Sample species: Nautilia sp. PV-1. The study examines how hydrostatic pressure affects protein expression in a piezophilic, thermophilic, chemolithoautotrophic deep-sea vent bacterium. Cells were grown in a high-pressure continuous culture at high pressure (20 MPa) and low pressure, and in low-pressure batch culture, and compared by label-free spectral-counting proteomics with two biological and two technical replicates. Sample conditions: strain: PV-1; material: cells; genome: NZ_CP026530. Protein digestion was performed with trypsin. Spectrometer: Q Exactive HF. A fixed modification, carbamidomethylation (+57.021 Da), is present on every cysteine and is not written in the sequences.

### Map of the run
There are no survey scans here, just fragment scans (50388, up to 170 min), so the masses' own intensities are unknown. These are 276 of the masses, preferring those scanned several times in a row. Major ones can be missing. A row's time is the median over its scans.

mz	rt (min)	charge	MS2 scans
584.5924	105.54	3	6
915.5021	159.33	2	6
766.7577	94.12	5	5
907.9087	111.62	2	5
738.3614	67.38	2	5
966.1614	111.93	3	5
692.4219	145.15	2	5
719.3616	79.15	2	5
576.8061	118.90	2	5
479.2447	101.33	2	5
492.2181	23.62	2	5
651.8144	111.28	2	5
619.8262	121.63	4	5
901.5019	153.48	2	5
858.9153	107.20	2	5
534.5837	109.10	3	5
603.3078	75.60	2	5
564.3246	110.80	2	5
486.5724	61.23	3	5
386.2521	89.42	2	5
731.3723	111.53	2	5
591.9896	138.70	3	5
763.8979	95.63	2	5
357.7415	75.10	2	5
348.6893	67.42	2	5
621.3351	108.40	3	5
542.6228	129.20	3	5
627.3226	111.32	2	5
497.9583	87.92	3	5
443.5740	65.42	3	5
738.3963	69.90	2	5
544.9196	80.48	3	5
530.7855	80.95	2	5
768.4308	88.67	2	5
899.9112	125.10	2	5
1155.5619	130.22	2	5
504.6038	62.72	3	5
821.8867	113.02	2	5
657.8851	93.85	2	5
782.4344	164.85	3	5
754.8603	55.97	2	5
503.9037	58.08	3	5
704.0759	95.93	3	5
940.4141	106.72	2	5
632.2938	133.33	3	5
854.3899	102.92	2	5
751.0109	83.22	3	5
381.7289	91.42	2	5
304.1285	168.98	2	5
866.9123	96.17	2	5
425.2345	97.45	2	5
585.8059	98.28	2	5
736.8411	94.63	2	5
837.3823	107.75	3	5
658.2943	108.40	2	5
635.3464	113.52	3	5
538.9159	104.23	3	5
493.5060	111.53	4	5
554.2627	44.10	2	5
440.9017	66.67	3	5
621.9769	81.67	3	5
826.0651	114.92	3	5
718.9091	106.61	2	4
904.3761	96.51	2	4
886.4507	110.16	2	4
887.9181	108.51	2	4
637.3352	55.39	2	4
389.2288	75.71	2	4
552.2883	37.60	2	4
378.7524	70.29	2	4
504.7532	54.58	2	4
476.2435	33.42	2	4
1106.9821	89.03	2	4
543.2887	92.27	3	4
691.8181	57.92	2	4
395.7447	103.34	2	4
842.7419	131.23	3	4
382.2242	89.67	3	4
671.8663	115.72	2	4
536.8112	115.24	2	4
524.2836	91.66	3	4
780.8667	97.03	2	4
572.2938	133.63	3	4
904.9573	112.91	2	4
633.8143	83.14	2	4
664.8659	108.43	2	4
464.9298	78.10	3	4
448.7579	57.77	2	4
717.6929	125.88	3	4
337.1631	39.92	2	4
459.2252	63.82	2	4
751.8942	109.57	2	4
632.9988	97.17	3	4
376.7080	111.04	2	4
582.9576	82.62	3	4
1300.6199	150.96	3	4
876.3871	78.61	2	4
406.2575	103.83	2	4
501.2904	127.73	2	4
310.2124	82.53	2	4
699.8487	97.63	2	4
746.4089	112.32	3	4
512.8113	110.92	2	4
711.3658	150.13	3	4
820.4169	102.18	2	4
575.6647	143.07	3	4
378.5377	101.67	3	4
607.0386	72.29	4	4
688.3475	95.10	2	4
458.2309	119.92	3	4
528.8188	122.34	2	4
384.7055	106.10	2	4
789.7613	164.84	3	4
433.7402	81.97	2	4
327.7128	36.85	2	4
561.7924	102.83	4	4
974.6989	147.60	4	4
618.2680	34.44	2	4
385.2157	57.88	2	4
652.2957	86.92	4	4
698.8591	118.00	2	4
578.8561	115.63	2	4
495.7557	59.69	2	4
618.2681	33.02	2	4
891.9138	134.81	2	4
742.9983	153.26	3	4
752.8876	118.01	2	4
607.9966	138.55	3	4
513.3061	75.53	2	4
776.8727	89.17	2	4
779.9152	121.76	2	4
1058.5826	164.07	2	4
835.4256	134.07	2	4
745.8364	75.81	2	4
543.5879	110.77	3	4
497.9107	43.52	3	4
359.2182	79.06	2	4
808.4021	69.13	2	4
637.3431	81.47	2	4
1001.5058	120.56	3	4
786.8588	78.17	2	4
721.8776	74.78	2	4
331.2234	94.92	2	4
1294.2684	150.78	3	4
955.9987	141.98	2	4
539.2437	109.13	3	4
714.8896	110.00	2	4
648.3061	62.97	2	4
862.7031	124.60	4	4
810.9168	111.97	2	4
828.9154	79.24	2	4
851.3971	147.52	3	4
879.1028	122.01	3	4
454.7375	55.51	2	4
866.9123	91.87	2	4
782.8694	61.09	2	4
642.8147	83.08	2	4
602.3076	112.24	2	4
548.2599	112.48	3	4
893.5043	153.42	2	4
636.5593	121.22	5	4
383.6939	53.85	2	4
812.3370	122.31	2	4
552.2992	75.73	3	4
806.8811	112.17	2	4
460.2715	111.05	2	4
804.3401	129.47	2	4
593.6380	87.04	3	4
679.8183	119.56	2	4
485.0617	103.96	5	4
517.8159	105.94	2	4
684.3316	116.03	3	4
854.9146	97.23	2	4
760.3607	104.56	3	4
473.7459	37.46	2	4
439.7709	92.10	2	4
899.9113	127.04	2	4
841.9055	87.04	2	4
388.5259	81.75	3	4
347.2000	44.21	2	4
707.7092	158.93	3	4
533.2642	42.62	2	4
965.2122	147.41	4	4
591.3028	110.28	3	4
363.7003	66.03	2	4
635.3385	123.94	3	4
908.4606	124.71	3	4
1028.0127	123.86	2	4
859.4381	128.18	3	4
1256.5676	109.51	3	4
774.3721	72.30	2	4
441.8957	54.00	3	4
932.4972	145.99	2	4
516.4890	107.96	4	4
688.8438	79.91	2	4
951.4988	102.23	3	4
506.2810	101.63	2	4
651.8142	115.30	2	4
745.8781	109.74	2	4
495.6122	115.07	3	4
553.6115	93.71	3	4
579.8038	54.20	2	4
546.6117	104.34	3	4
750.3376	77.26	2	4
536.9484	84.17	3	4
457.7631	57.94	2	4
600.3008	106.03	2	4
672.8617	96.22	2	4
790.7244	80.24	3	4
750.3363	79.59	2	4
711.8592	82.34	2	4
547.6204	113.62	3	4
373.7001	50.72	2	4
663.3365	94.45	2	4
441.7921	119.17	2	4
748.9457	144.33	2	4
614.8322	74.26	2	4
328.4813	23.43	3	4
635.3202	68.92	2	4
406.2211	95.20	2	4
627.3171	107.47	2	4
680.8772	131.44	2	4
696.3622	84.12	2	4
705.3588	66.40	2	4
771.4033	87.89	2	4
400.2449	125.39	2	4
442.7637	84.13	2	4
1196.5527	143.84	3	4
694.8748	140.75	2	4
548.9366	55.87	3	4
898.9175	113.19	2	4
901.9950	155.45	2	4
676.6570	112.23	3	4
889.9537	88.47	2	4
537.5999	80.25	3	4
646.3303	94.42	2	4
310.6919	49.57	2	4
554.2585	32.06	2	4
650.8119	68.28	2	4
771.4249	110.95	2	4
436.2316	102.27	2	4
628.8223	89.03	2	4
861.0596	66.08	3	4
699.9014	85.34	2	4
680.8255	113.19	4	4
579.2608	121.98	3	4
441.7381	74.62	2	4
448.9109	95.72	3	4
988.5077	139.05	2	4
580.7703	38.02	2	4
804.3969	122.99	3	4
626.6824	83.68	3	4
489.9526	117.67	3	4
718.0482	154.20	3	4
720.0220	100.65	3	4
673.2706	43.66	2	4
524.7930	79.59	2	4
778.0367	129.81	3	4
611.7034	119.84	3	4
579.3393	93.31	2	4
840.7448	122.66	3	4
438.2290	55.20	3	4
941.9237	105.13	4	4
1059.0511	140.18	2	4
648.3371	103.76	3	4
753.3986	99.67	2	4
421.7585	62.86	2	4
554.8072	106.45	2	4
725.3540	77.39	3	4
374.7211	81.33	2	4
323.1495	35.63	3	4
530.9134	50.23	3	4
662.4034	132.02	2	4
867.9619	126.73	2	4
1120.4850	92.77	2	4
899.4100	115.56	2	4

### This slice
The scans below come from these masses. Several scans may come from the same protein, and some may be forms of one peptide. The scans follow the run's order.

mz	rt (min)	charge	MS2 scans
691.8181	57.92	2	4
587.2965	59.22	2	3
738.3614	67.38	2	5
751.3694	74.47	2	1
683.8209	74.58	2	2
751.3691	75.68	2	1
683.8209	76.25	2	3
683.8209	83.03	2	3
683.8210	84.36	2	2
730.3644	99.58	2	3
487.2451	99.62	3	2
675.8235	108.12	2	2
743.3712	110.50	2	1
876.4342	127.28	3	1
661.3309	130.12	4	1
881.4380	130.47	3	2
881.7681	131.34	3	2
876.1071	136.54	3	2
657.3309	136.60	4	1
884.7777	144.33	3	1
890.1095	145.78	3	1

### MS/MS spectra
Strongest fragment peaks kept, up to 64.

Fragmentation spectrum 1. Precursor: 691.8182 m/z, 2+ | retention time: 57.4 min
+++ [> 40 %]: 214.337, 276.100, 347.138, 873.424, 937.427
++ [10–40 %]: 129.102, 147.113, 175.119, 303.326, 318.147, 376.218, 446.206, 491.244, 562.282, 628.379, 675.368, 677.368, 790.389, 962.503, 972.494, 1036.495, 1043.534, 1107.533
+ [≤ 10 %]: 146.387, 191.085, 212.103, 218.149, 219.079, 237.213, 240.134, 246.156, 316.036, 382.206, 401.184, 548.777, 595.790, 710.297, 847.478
What it could be: {"GAM[Oxidation]AVM[Oxidation]DIADSAAK": "very strong, 99%"}
Peak labels: y1 +K 147.113, y2 +A 218.149, y4 +SA 376.218, y5 +D 491.244, y6 +A 562.282, y7 +I 675.368, y8 +D 790.389, y9 +M[Oxidation] 937.427, y10 +V 1036.495, y11 +A 1107.533, b3 +GAM[Oxidation] 276.100, b4 +A 347.138, b5 +V 446.206, y1-H2O 129.102, y9-CH4SO 873.424, y10-CH4SO 972.494, y11-CH4SO 1043.534, b3-CH4SO 212.103, b5-CH4SO 382.206, AM[Oxidation]-CO internal 191.085, AM[Oxidation] internal 219.079, M[Oxidation]AV internal 318.147

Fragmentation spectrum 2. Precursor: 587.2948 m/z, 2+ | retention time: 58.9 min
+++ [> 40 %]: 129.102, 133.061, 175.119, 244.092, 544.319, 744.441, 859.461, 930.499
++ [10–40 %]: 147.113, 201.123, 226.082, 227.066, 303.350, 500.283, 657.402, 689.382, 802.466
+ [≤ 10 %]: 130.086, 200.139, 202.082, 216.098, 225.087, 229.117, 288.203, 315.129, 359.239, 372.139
What it could be: {"DQADSLGQAIR": "very strong, 99%"}
Peak labels: y1 +R 175.119, y2 +I 288.203, y3 +A 359.239, y5 +GQ 544.319, y6 +L 657.402, y7 +S 744.441, y8 +D 859.461, y9 +A 930.499, b2 +DQ 244.092, b3 +A 315.129, b2-H2O 226.082, b2-NH3 227.066, a2 216.098, SL internal 201.123

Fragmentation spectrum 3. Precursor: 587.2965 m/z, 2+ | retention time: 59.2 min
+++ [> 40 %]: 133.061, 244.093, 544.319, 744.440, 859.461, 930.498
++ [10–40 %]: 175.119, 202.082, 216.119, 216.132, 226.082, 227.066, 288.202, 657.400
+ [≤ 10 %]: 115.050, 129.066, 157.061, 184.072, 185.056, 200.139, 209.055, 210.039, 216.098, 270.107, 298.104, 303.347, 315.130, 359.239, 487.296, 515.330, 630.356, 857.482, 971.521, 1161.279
Same precursor as scan 2 and at about the same time. Shared peaks include that scan's y1, y2, y3, y5, y6, y7, y8 and y9.
What it could be: {"DQADSLGQAIR": "very strong, 99%"}
Peak labels: y1 +R 175.119, y2 +I 288.202, y3 +A 359.239, y4 +Q 487.296, y5 +G 544.319, y6 +L 657.400, y7 +S 744.440, y8 +D 859.461, y9 +A 930.498, b2 +DQ 244.093, b3 +A 315.130, b2-H2O 226.082, b2-NH3 227.066, b3-NH3 298.104, a2 216.098

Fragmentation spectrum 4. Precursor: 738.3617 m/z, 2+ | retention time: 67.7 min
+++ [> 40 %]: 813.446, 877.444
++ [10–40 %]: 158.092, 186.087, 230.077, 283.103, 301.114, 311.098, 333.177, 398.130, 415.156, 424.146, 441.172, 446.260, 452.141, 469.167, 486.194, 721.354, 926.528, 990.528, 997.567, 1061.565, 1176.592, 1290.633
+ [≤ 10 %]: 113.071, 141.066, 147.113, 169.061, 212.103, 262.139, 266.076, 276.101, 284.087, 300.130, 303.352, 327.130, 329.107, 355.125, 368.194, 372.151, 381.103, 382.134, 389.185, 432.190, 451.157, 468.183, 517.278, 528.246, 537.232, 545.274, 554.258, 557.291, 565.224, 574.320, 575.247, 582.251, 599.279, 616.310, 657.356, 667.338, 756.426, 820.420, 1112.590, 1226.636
What it could be: {"NANDAIGVM[Oxidation]QIADK": "very strong, 99%"}
Peak labels: y1 +K 147.113, y2 +D 262.139, y3 +A 333.177, y4 +I 446.260, y5 +Q 574.320, y6 +M[Oxidation] 721.354, y7 +V 820.420, y8 +G 877.444, y9 +I 990.528, y10 +A 1061.565, y11 +D 1176.592, y12 +N 1290.633, b2 +NA 186.087, b3 +N 300.130, b4 +D 415.156, b5 +A 486.194, b6 +I 599.279, y5-NH3 557.291, y6-CH4SO 657.356, y7-CH4SO 756.426, y8-CH4SO 813.446, y9-CH4SO 926.528, y10-CH4SO 997.567, y11-CH4SO 1112.590, y12-CH4SO 1226.636, b2-NH3 169.061, b3-NH3 283.103, b4-NH3 398.130, b5-H2O 468.183, b5-NH3 469.167, b6-NH3 582.251, a2 158.092, ND internal 230.077, M[Oxidation]Q internal 276.101, AND internal 301.114, ANDA internal 372.151, M[Oxidation]QI internal 389.185, GVM[Oxidation]Q internal 432.190

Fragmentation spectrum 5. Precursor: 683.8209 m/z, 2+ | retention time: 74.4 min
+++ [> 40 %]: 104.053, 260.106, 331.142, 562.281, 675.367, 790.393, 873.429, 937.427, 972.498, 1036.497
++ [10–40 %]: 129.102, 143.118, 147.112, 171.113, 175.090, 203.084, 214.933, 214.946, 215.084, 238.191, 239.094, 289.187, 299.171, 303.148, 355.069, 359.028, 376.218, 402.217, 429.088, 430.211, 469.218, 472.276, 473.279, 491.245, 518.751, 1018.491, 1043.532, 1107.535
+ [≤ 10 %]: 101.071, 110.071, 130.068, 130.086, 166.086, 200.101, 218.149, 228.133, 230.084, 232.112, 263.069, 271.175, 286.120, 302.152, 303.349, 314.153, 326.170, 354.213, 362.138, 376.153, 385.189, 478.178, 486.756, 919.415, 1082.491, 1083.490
Compared with scan 1, this peptide measures about 15.99 Da lighter. Shared peaks include scan 1's y4, y5, y6, y7, y8, y9, y10 and y11. Shifted by that mass: scan 1's b3 to 260.106, b4 to 331.142, b5 to 430.211.
What it could be: {"GAMAVM[Oxidation]DIADSAAK": "very strong, 99%"}
Peak labels: y1 +K 147.112, y2 +A 218.149, y3 +A 289.187, y4 +S 376.218, y5 +D 491.245, y6 +A 562.281, y7 +I 675.367, y8 +D 790.393, y9 +M[Oxidation] 937.427, y9++ 469.218, y10 +V 1036.497, y10++ 518.751, y11 +A 1107.535, b3 +GAM 260.106, b4 +A 331.142, b5 +V 430.211, y1-H2O 129.102, y1-NH3 130.086, y3-H2O 271.175, y9-CH4SO 873.429, y9-H2O 919.415, y10-CH4SO 972.498, y10-H2O 1018.491, y10-CH4SO++ 486.756, y11-CH4SO 1043.532, a2 101.071, a3 232.112, a4 303.148, a5 402.217, AV-CO internal 143.118, AV internal 171.113, AM-CO internal 175.090, AM internal 203.084, M[Oxidation]D internal 263.069, MAV internal 302.152, VM[Oxidation]D internal 362.138, M[Oxidation]DI internal 376.153, imm(M) 104.053

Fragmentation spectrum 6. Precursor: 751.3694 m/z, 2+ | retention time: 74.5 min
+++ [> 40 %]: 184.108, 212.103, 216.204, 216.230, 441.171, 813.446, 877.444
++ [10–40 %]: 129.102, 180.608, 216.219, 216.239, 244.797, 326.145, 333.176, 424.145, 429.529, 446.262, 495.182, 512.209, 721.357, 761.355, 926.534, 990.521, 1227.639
Compared with scan 4, the neutral mass is about 26.02 Da heavier. The peaks in common include that scan's y3, y4, y6, y8 and y9. Shifted by that mass: scan 4's b2 to 212.103, b3 to 326.145, b4 to 441.171, b5 to 512.209.
What it could be: {"[Delta:H(2)C(2)]-NANDAIGVM[Oxidation]QIADK": "moderate, 70%"}
Peak labels: y3 +ADK 333.176, y4 +I 446.262, y6 +M[Oxidation]Q 721.357, y8 +GV 877.444, y9 +I 990.521, b2 +[Delta:H(2)C(2)]-NA 212.103, b3 +N 326.145, b4 +D 441.171, b5 +A 512.209, y1-H2O 129.102, y8-CH4SO 813.446, y9-CH4SO 926.534, b4-NH3 424.145, b5-NH3 495.182, a2 184.108

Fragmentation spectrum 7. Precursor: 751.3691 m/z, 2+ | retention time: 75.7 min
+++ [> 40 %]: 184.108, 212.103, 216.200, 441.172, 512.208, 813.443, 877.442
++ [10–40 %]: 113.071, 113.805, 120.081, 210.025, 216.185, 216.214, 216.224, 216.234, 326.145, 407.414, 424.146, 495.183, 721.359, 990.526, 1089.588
What it could be: {"[Delta:H(2)C(2)]-NANDAIGVM[Oxidation]QIADK": "very weak, 35%"}
Peak labels: y6 721.359, y8 +GV 877.442, y9 +I 990.526, b2 +[Delta:H(2)C(2)]-NA 212.103, b3 +N 326.145, b4 +D 441.172, b5 +A 512.208, y8-CH4SO 813.443, b4-NH3 424.146, b5-NH3 495.183, a1 113.071, a2 184.108

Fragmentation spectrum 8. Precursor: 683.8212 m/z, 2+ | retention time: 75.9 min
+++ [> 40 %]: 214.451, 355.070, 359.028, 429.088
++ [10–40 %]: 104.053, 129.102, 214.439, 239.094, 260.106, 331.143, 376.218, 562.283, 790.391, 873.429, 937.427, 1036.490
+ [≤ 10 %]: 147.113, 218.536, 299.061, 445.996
Same precursor as scan 5. Shared peaks include that scan's b3, b4, y1, y4, y6, y8, y9 and y10.
What it could be: {"GAMAVM[Oxidation]DIADSAAK": "very strong, 99%"}
Peak labels: y1 +K 147.113, y4 +SAA 376.218, y6 +AD 562.283, y8 +DI 790.391, y9 +M[Oxidation] 937.427, y10 +V 1036.490, b3 +GAM 260.106, b4 +A 331.143, y1-H2O 129.102, y9-CH4SO 873.429, imm(M) 104.053

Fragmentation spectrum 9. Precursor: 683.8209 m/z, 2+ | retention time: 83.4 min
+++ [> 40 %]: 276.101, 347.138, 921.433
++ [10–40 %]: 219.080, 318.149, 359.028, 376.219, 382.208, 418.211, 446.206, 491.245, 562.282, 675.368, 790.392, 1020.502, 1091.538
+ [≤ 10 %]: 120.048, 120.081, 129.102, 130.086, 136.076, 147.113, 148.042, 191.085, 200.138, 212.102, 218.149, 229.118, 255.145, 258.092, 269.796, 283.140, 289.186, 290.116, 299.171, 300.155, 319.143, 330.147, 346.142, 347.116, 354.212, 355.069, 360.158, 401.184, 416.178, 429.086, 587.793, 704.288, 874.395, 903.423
The same precursor as scan 5, but 9 min later. A modification may sit on another residue here, which would move the fragments between the two sites. Recurring here: scan 5's y1, y2, y3, y4, y5, y6, y7 and y8.
What it could be: {"GAM[Oxidation]AVMDIADSAAK": "very strong, 99%"}
Peak labels: y1 +K 147.113, y2 +A 218.149, y3 +A 289.186, y4 +S 376.219, y5 +D 491.245, y6 +A 562.282, y7 +I 675.368, y8 +D 790.392, y9 +M 921.433, y10 +V 1020.502, y11 +A 1091.538, b3 +GAM[Oxidation] 276.101, b4 +A 347.138, b5 +V 446.206, y1-H2O 129.102, y1-NH3 130.086, y2-H2O 200.138, y9-H2O 903.423, b3-CH4SO 212.102, b3-H2O 258.092, b4-CH4SO 283.140, b5-CH4SO 382.208, a4 319.143, a5 418.211, AM[Oxidation]-CO internal 191.085, AM[Oxidation] internal 219.080, DI internal 229.118, AM[Oxidation]A internal 290.116, DIA internal 300.155, M[Oxidation]AV internal 318.149, VMD internal 346.142, MDI internal 360.158

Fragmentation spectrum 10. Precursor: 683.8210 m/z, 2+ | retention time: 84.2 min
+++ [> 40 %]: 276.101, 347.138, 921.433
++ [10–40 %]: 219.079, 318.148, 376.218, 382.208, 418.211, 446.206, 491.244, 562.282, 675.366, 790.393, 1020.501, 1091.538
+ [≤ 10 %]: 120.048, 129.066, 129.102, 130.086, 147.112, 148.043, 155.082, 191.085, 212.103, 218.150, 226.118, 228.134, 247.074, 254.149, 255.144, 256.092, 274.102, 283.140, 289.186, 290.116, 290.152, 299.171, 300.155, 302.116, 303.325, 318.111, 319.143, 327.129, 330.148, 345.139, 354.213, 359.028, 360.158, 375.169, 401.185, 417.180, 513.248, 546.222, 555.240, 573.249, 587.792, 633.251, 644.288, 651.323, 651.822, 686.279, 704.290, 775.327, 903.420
Same precursor as scan 5, but 10 min later. A modification may sit on another residue here, which would move the fragments between the two sites. Recurring here: that scan's y1, y2, y3, y4, y5, y6, y7 and y8.
What it could be: {"GAM[Oxidation]AVMDIADSAAK": "very strong, 99%"}
Peak labels: y1 +K 147.112, y2 +A 218.150, y3 +A 289.186, y4 +S 376.218, y5 +D 491.244, y6 +A 562.282, y7 +I 675.366, y8 +D 790.393, y9 +M 921.433, y10 +V 1020.501, y11 +A 1091.538, b2 +GA 129.066, b3 +M[Oxidation] 276.101, b4 +A 347.138, b5 +V 446.206, y1-H2O 129.102, y1-NH3 130.086, y9-H2O 903.420, b3-CH4SO 212.103, b4-CH4SO 283.140, b5-CH4SO 382.208, b6-CH4SO 513.248, a4 319.143, a5 418.211, p-CH4SO++ 651.822, AM[Oxidation]-CO internal 191.085, AM[Oxidation] internal 219.079, MD internal 247.074, ADS-H2O internal 256.092, ADS internal 274.102, AM[Oxidation]A internal 290.116, DIA internal 300.155, M[Oxidation]AV internal 318.148, ADSA internal 345.139, MDI internal 360.158, AVMD internal 417.180

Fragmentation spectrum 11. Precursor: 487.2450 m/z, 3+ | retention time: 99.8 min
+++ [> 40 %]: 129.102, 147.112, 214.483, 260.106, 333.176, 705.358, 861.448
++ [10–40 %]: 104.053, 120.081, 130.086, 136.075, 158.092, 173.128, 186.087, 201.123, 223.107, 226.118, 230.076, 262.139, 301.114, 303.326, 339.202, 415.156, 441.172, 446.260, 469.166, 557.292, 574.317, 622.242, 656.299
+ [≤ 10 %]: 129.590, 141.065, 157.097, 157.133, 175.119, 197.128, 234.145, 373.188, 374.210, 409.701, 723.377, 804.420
Compared with scan 4, this peptide measures about 16.00 Da lighter. Recurring here: scan 4's b2, b4, y1, y2, y3, y4 and y5. Moved by the same mass: scan 4's y6 to 705.358, y7 to 804.420, y8 to 861.448.
What it could be: {"NANDAIGVMQIADK": "very strong, 99%"}
Peak labels: y1 +K 147.112, y2 +D 262.139, y3 +A 333.176, y4 +I 446.260, y5 +Q 574.317, y6 +M 705.358, y7 +V 804.420, y8 +G 861.448, b2 +NA 186.087, b4 +ND 415.156, b7 +AIG 656.299, y1-H2O 129.102, y1-NH3 130.086, y5-NH3 557.292, b5-NH3 469.166, a2 158.092, GV internal 157.097, ND internal 230.076, MQ internal 260.106, AND internal 301.114, MQI internal 373.188, imm(M) 104.053

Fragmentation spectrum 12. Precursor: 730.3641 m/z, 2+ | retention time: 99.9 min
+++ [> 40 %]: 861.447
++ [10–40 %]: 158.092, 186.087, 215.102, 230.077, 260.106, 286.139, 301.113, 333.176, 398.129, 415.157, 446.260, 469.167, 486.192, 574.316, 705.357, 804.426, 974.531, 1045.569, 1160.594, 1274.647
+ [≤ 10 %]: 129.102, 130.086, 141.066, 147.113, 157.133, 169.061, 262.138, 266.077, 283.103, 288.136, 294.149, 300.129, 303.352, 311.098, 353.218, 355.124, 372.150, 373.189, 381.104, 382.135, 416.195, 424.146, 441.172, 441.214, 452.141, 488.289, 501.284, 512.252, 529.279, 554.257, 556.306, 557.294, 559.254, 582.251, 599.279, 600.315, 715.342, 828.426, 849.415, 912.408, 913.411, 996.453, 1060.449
The same neutral mass as scan 11, at another charge and at about the same time. Shared peaks include that scan's y1, y2, y3, y4, y5, y6, y7 and y8.
What it could be: {"NANDAIGVMQIADK": "very strong, 99%"}
Peak labels: y1 +K 147.113, y2 +D 262.138, y3 +A 333.176, y4 +I 446.260, y5 +Q 574.316, y6 +M 705.357, y7 +V 804.426, y8 +G 861.447, y9 +I 974.531, y10 +A 1045.569, y11 +D 1160.594, y12 +N 1274.647, b2 +NA 186.087, b3 +N 300.129, b4 +D 415.157, b5 +A 486.192, b6 +I 599.279, y1-H2O 129.102, y1-NH3 130.086, y5-H2O 556.306, y5-NH3 557.294, b2-NH3 169.061, b3-NH3 283.103, b4-NH3 398.129, b5-NH3 469.167, b6-NH3 582.251, b10-H2O 996.453, a2 158.092, ND internal 230.077, MQ internal 260.106, GVM internal 288.136, AND internal 301.113, ANDA internal 372.150, MQI internal 373.189, GVMQ internal 416.195

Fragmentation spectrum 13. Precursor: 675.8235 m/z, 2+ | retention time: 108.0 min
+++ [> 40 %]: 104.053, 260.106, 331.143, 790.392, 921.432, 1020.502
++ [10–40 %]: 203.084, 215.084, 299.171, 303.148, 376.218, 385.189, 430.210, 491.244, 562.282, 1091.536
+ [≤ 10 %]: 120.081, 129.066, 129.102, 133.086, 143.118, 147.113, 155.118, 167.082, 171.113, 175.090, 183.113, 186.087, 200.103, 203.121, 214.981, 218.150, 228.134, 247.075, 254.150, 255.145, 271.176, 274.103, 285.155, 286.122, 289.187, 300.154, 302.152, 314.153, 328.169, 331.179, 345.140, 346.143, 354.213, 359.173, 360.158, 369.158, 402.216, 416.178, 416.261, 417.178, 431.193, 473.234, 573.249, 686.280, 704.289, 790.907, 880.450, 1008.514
Relative to scan 5, the neutral mass is about 15.99 Da lighter. The peaks in common include that scan's b5, y1, y2, y3, y4, y5, y6 and y8. Shifted by that mass: scan 5's y9 to 921.432, y10 to 1020.502, y11 to 1091.536.
What it could be: {"GAMAVMDIADSAAK": "very strong, 99%"}
Peak labels: y1 +K 147.113, y2 +A 218.150, y3 +A 289.187, y4 +S 376.218, y5 +D 491.244, y6 +A 562.282, y8 +DI 790.392, y9 +M 921.432, y10 +V 1020.502, y11 +A 1091.536, b2 +GA 129.066, b3 +M 260.106, b4 +A 331.143, b5 +V 430.210, y1-H2O 129.102, y3-H2O 271.176, y5-H2O 473.234, a4 303.148, a5 402.216, AV-CO internal 143.118, AV internal 171.113, AM-CO internal 175.090, AM internal 203.084, MD internal 247.075, ADS internal 274.103, DIA internal 300.154, MAV internal 302.152, ADSA internal 345.140, VMD internal 346.143, MDI internal 360.158, AVMD internal 417.178, MDIA internal 431.193, imm(M) 104.053

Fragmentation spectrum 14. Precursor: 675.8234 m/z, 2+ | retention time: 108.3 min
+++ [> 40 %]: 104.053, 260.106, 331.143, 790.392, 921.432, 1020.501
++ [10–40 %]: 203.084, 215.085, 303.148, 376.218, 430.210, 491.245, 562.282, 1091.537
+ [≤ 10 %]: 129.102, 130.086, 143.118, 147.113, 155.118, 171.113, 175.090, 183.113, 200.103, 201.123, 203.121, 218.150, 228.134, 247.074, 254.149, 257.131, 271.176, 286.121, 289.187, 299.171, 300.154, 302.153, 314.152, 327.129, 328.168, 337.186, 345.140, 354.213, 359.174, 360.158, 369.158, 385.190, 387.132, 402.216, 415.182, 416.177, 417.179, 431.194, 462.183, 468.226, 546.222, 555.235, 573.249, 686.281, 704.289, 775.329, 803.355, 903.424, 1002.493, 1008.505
The same precursor as scan 13 and at about the same time. The peaks in common include scan 13's y3, y4, y5, y6, y8, y9, y10 and y11.
What it could be: {"GAMAVMDIADSAAK": "very strong, 99%"}
Peak labels: y1 +K 147.113, y2 +A 218.150, y3 +A 289.187, y4 +S 376.218, y5 +D 491.245, y6 +A 562.282, y8 +DI 790.392, y9 +M 921.432, y10 +V 1020.501, y11 +A 1091.537, b3 +GAM 260.106, b4 +A 331.143, b5 +V 430.210, y1-H2O 129.102, y1-NH3 130.086, y2-NH3 201.123, y3-H2O 271.176, y9-H2O 903.424, y10-H2O 1002.493, a4 303.148, a5 402.216, AV-CO internal 143.118, AV internal 171.113, AM-CO internal 175.090, AM internal 203.084, MD internal 247.074, DIA internal 300.154, MAV internal 302.153, ADSA internal 345.140, MDI internal 360.158, DIAD internal 415.182, AVMD internal 417.179, MDIA internal 431.194, imm(M) 104.053

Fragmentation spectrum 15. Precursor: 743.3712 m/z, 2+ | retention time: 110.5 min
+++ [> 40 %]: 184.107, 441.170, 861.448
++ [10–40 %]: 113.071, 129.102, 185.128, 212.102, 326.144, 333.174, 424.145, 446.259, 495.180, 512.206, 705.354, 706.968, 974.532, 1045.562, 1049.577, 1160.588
Relative to scan 12, this peptide measures about 26.01 Da heavier. Shared peaks include scan 12's y3, y4, y6, y8, y9, y10 and y11. Moved by the same mass: that scan's b2 to 212.102, b3 to 326.144, b4 to 441.170, b5 to 512.206.
What it could be: {"[Delta:H(2)C(2)]-NANDAIGVMQIADK": "moderate, 80%"}
Peak labels: y3 +ADK 333.174, y4 +I 446.259, y6 +MQ 705.354, y8 +GV 861.448, y9 +I 974.532, y10 +A 1045.562, y11 +D 1160.588, b2 +[Delta:H(2)C(2)]-NA 212.102, b3 +N 326.144, b4 +D 441.170, b5 +A 512.206, y1-H2O 129.102, b4-NH3 424.145, b5-NH3 495.180, a1 113.071, a2 184.107, AI internal 185.128

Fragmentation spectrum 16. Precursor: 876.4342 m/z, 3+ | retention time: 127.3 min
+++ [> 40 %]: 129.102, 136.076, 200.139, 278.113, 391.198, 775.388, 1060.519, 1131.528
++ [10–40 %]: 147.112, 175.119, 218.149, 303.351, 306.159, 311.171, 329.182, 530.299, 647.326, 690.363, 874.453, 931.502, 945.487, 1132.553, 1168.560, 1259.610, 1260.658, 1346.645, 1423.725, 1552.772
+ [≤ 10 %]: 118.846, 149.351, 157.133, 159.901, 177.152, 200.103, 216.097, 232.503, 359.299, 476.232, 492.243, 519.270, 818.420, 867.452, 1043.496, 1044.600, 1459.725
What it could be: {"YNLLAQSGSYALSQAN[Deamidated]AVQQNVMR": "very strong, 99%"}
Peak labels: y1 +R 175.119, y2 +M 306.159, y4 +NV 519.270, y5 +Q 647.326, y6 +Q 775.388, y7 +V 874.453, y8 +A 945.487, y9 +N[Deamidated] 1060.519, y11 +QA 1259.610, y12 +S 1346.645, y13 +L 1459.725, b2 +YN 278.113, b3 +L 391.198, b11 1168.560, y9-NH3 1043.496, AQ internal 200.103, QS internal 216.097, LSQ-H2O internal 311.171, LSQ internal 329.182, imm(Y) 136.076

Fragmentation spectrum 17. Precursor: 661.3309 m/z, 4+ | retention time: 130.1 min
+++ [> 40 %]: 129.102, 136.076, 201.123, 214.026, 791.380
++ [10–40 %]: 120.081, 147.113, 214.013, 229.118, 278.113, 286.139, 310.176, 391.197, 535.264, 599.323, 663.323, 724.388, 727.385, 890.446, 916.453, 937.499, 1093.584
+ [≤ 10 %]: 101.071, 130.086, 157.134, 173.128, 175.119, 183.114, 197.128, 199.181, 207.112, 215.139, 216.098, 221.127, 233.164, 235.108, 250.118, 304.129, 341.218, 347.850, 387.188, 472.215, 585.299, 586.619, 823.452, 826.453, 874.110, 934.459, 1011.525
Compared with scan 16, this peptide measures about 15.01 Da heavier. Recurring here: scan 16's b2, b3 and y1.
What it could be: {"YNLLAQSGSYALSQANAVQQNVM[Oxidation]R": "strong, 90%"}
Peak labels: y1 +R 175.119, y4 +NVM[Oxidation] 535.264, y5 +Q 663.323, y6 +Q 791.380, y7 +V 890.446, b2 +YN 278.113, b3 +L 391.197, b9 934.459, y5-CH4SO 599.323, y6-CH4SO 727.385, y7-CH4SO 826.453, y9-CH4SO 1011.525, b9-H2O 916.453, a2 250.118, NLL internal 341.218, imm(Q) 101.071, imm(Y) 136.076

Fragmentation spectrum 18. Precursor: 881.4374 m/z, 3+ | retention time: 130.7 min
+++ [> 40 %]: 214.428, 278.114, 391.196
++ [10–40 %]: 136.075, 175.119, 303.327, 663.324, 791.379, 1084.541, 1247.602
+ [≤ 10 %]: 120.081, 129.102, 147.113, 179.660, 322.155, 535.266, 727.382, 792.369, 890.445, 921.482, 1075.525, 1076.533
Same neutral mass as scan 17, in a different charge state. Shared peaks include that scan's b2, b3, y1, y4, y5, y6 and y7.
What it could be: {"YNLLAQSGSYALSQANAVQQNVM[Oxidation]R": "strong, 90%"}
Peak labels: y1 +R 175.119, y2 +M[Oxidation] 322.155, y4 +NV 535.266, y5 +Q 663.324, y6 +Q 791.379, y7 +V 890.445, y9 +NA 1075.525, b2 +YN 278.114, b3 +L 391.196, y6-CH4SO 727.382, imm(Y) 136.075, y9 isotope 1076.533

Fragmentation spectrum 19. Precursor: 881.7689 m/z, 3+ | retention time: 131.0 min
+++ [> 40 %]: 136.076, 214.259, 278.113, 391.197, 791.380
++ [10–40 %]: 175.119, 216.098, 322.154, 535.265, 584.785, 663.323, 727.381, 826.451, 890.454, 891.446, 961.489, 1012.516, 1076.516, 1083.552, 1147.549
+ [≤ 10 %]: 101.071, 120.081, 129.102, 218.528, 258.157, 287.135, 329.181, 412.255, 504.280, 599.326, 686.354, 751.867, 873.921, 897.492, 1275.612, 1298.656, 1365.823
Against scan 17, this peptide measures about 0.99 Da heavier. The peaks in common include that scan's b2, b3, y1, y4, y5, y6 and y7.
What it could be: {"YNLLAQSGSYALSQAN[Deamidated]AVQQNVM[Oxidation]R": "very strong, 99%"}
Peak labels: y1 +R 175.119, y2 +M[Oxidation] 322.154, y4 +NV 535.265, y5 +Q 663.323, y6 +Q 791.380, y7 +V 890.454, y8 +A 961.489, y9 +N[Deamidated] 1076.516, y10 +A 1147.549, y11 +Q 1275.612, b2 +YN 278.113, b3 +L 391.197, b4 +L 504.280, y2-CH4SO 258.157, y5-CH4SO 599.326, y6-CH4SO 727.381, y7-CH4SO 826.451, y8-CH4SO 897.492, y9-CH4SO 1012.516, y10-CH4SO 1083.552, b6-NH3 686.354, QS internal 216.098, AQS internal 287.135, LSQ internal 329.181, NLLA internal 412.255, imm(Q) 101.071, imm(Y) 136.076

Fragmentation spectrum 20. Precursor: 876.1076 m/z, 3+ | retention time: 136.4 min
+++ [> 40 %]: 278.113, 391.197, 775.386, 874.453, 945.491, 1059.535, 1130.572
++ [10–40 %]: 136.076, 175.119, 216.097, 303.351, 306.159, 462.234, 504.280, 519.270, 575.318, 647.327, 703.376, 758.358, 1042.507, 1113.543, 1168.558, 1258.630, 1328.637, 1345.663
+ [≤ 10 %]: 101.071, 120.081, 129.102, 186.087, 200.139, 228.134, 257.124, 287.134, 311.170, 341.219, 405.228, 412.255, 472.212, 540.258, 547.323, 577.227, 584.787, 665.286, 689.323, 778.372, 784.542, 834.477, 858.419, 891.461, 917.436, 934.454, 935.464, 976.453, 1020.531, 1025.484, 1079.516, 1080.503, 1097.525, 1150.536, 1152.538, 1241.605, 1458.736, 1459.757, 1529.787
Compared with scan 16, this peptide measures about 0.98 Da lighter. Shared peaks include scan 16's b11, y1, y2, y4, y5, y6, y7 and y8. Moved by the same mass: scan 16's y9 to 1059.535, y11 to 1258.630, y12 to 1345.663, y13 to 1458.736.
What it could be: {"YNLLAQSGSYALSQANAVQQNVMR": "very strong, 99%"}
Peak labels: y1 +R 175.119, y2 +M 306.159, y3 +V 405.228, y4 +N 519.270, y5 +Q 647.327, y6 +Q 775.386, y7 +V 874.453, y8 +A 945.491, y9 +N 1059.535, y10 +A 1130.572, y11 +Q 1258.630, y12 +S 1345.663, y13 +L 1458.736, y14 +A 1529.787, b2 +YN 278.113, b3 +L 391.197, b4 +L 504.280, b5 +A 575.318, b6 +Q 703.376, b9 +SGS 934.454, b10 +Y 1097.525, b11 +A 1168.558, y6-NH3 758.358, y9-NH3 1042.507, y10-NH3 1113.543, y11-NH3 1241.605, y12-NH3 1328.637, b9-NH3 917.436, b10-H2O 1079.516, b10-NH3 1080.503, a5 547.323, AN internal 186.087, NL-CO internal 200.139, QS internal 216.097, NL internal 228.134, QQ internal 257.124, AQS internal 287.134, NLL internal 341.219, NLLA internal 412.255, imm(Q) 101.071, imm(Y) 136.076, b9 isotope 935.464

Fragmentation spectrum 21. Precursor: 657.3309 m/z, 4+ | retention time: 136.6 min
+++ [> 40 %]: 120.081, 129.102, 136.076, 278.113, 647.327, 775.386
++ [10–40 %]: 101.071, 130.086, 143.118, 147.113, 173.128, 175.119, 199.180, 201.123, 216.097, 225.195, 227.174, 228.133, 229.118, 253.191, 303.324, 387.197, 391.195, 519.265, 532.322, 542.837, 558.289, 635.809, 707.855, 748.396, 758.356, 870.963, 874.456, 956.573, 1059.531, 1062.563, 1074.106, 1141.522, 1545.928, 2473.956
Same neutral mass as scan 20, in a different charge state and at about the same time. Recurring here: scan 20's b2, b3, y1, y4, y5, y6, y7 and y9.
What it could be: {"YNLLAQSGSYALSQANAVQQNVMR": "strong, 90%"}
Peak labels: y1 +R 175.119, y4 +NVM 519.265, y5 +Q 647.327, y6 +Q 775.386, y7 +V 874.456, y9 +NA 1059.531, b2 +YN 278.113, b3 +L 391.195, y6-NH3 758.356, b5-NH3 558.289, LS-CO internal 173.128, LL-CO internal 199.180, LS internal 201.123, QS internal 216.097, LL internal 227.174, NL internal 228.133, imm(Q) 101.071, imm(Y) 136.076

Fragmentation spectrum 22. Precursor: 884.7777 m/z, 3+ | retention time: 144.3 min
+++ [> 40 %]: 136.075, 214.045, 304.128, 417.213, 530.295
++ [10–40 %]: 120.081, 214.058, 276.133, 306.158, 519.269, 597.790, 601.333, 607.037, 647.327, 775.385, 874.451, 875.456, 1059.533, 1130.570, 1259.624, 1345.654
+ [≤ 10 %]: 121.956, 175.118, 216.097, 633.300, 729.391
Relative to scan 20, this peptide measures about 26.01 Da heavier. Shared peaks include that scan's y2, y4, y5, y6, y7, y9, y10 and y12. Shifted by that mass: that scan's b2 to 304.128, b3 to 417.213, b4 to 530.295, b5 to 601.333, b6 to 729.391.
What it could be: {"[Delta:H(2)C(2)]-YNLLAQSGSYALSQANAVQQNVMR": "strong, 90%"}
Peak labels: y1 +R 175.118, y2 +M 306.158, y4 +NV 519.269, y5 +Q 647.327, y6 +Q 775.385, y7 +V 874.451, y9 +NA 1059.533, y10 +A 1130.570, y12 +SQ 1345.654, b2 +[Delta:H(2)C(2)]-YN 304.128, b3 +L 417.213, b4 +L 530.295, b5 +A 601.333, b6 +Q 729.391, a2 276.133, QS internal 216.097, imm(Y) 136.075

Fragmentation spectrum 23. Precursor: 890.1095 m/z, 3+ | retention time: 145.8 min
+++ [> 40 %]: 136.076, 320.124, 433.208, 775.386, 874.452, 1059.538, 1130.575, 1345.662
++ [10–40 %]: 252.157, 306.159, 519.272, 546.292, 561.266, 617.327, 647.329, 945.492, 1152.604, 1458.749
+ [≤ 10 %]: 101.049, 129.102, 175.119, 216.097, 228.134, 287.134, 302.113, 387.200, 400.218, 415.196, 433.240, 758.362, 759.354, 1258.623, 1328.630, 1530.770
Against scan 20, this peptide measures about 42.01 Da heavier. Shared peaks include that scan's y6, y7, y8, y9, y10, y11, y12 and y13. Shifted by that mass: that scan's b2 to 320.124, b3 to 433.208, b4 to 546.292, b5 to 617.327.
What it could be: {"[Acetyl]-YNLLAQSGSYALSQANAVQQNVMR": "strong, 90%"}
Peak labels: y1 +R 175.119, y2 +M 306.159, y4 +NV 519.272, y5 +Q 647.329, y6 +Q 775.386, y7 +V 874.452, y8 +A 945.492, y9 +N 1059.538, y10 +A 1130.575, y11 +Q 1258.623, y12 +S 1345.662, y13 +L 1458.749, b2 +[Acetyl]-YN 320.124, b3 +L 433.208, b4 +L 546.292, b5 +A 617.327, y6-NH3 758.362, y12-NH3 1328.630, b2-H2O 302.113, b3-H2O 415.196, QS internal 216.097, NL internal 228.134, AQS internal 287.134, LAQS internal 400.218, imm(Y) 136.076

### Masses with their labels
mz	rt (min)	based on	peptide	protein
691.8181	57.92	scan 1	GAM[Oxidation]AVM[Oxidation]DIADSAAK	a variant or close relative of Flagellin (B9L6L0)
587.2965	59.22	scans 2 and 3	DQADSLGQAIR	Flagellin (B9L6L0)
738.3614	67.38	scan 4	NANDAIGVM[Oxidation]QIADK	a variant or close relative of Flagellin (B9L6L0)
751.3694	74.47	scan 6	[Delta:H(2)C(2)]-NANDAIGVM[Oxidation]QIADK (uncertain)	a variant or close relative of Flagellin (B9L6L0), if the peptide is right
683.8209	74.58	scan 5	GAMAVM[Oxidation]DIADSAAK	a variant or close relative of Flagellin (B9L6L0)
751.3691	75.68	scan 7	[Delta:H(2)C(2)]-NANDAIGVM[Oxidation]QIADK (only a guess)	a variant or close relative of Flagellin (B9L6L0), if the peptide is right
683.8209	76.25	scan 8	GAMAVM[Oxidation]DIADSAAK	a variant or close relative of Flagellin (B9L6L0)
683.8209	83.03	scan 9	GAM[Oxidation]AVMDIADSAAK	a variant or close relative of Flagellin (B9L6L0)
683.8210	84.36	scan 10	GAM[Oxidation]AVMDIADSAAK	a variant or close relative of Flagellin (B9L6L0)
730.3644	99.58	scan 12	NANDAIGVMQIADK	a variant or close relative of Flagellin (B9L6L0)
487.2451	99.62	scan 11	NANDAIGVMQIADK	a variant or close relative of Flagellin (B9L6L0)
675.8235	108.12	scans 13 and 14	GAMAVMDIADSAAK	a variant or close relative of Flagellin (B9L6L0)
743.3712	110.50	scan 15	[Delta:H(2)C(2)]-NANDAIGVMQIADK (uncertain)	a variant or close relative of Flagellin (B9L6L0), if the peptide is right
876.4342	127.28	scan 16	YNLLAQSGSYALSQAN[Deamidated]AVQQNVMR	a variant or close relative of Flagellin (B9L6L0)
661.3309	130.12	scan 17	YNLLAQSGSYALSQANAVQQNVM[Oxidation]R	a variant or close relative of Flagellin (B9L6L0)
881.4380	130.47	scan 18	YNLLAQSGSYALSQANAVQQNVM[Oxidation]R	a variant or close relative of Flagellin (B9L6L0)
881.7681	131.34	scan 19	YNLLAQSGSYALSQAN[Deamidated]AVQQNVM[Oxidation]R	a variant or close relative of Flagellin (B9L6L0)
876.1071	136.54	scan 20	YNLLAQSGSYALSQANAVQQNVMR	a variant or close relative of Flagellin (B9L6L0)
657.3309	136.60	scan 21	YNLLAQSGSYALSQANAVQQNVMR	a variant or close relative of Flagellin (B9L6L0)
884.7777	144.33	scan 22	[Delta:H(2)C(2)]-YNLLAQSGSYALSQANAVQQNVMR	a variant or close relative of Flagellin (B9L6L0)
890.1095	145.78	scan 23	[Acetyl]-YNLLAQSGSYALSQANAVQQNVMR	a variant or close relative of Flagellin (B9L6L0)

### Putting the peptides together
- Scans 1, 2, 3, 4, 5, 8, 9, 10, 11, 12, 13, 14, 16, 17, 18, 19, 20, 21, 22 and 23: 4 peptides of Flagellin (NAMH_1611, B9L6L0, Nautilia profundicola) or of its close relatives. Scans 6, 7 and 15 may belong here too.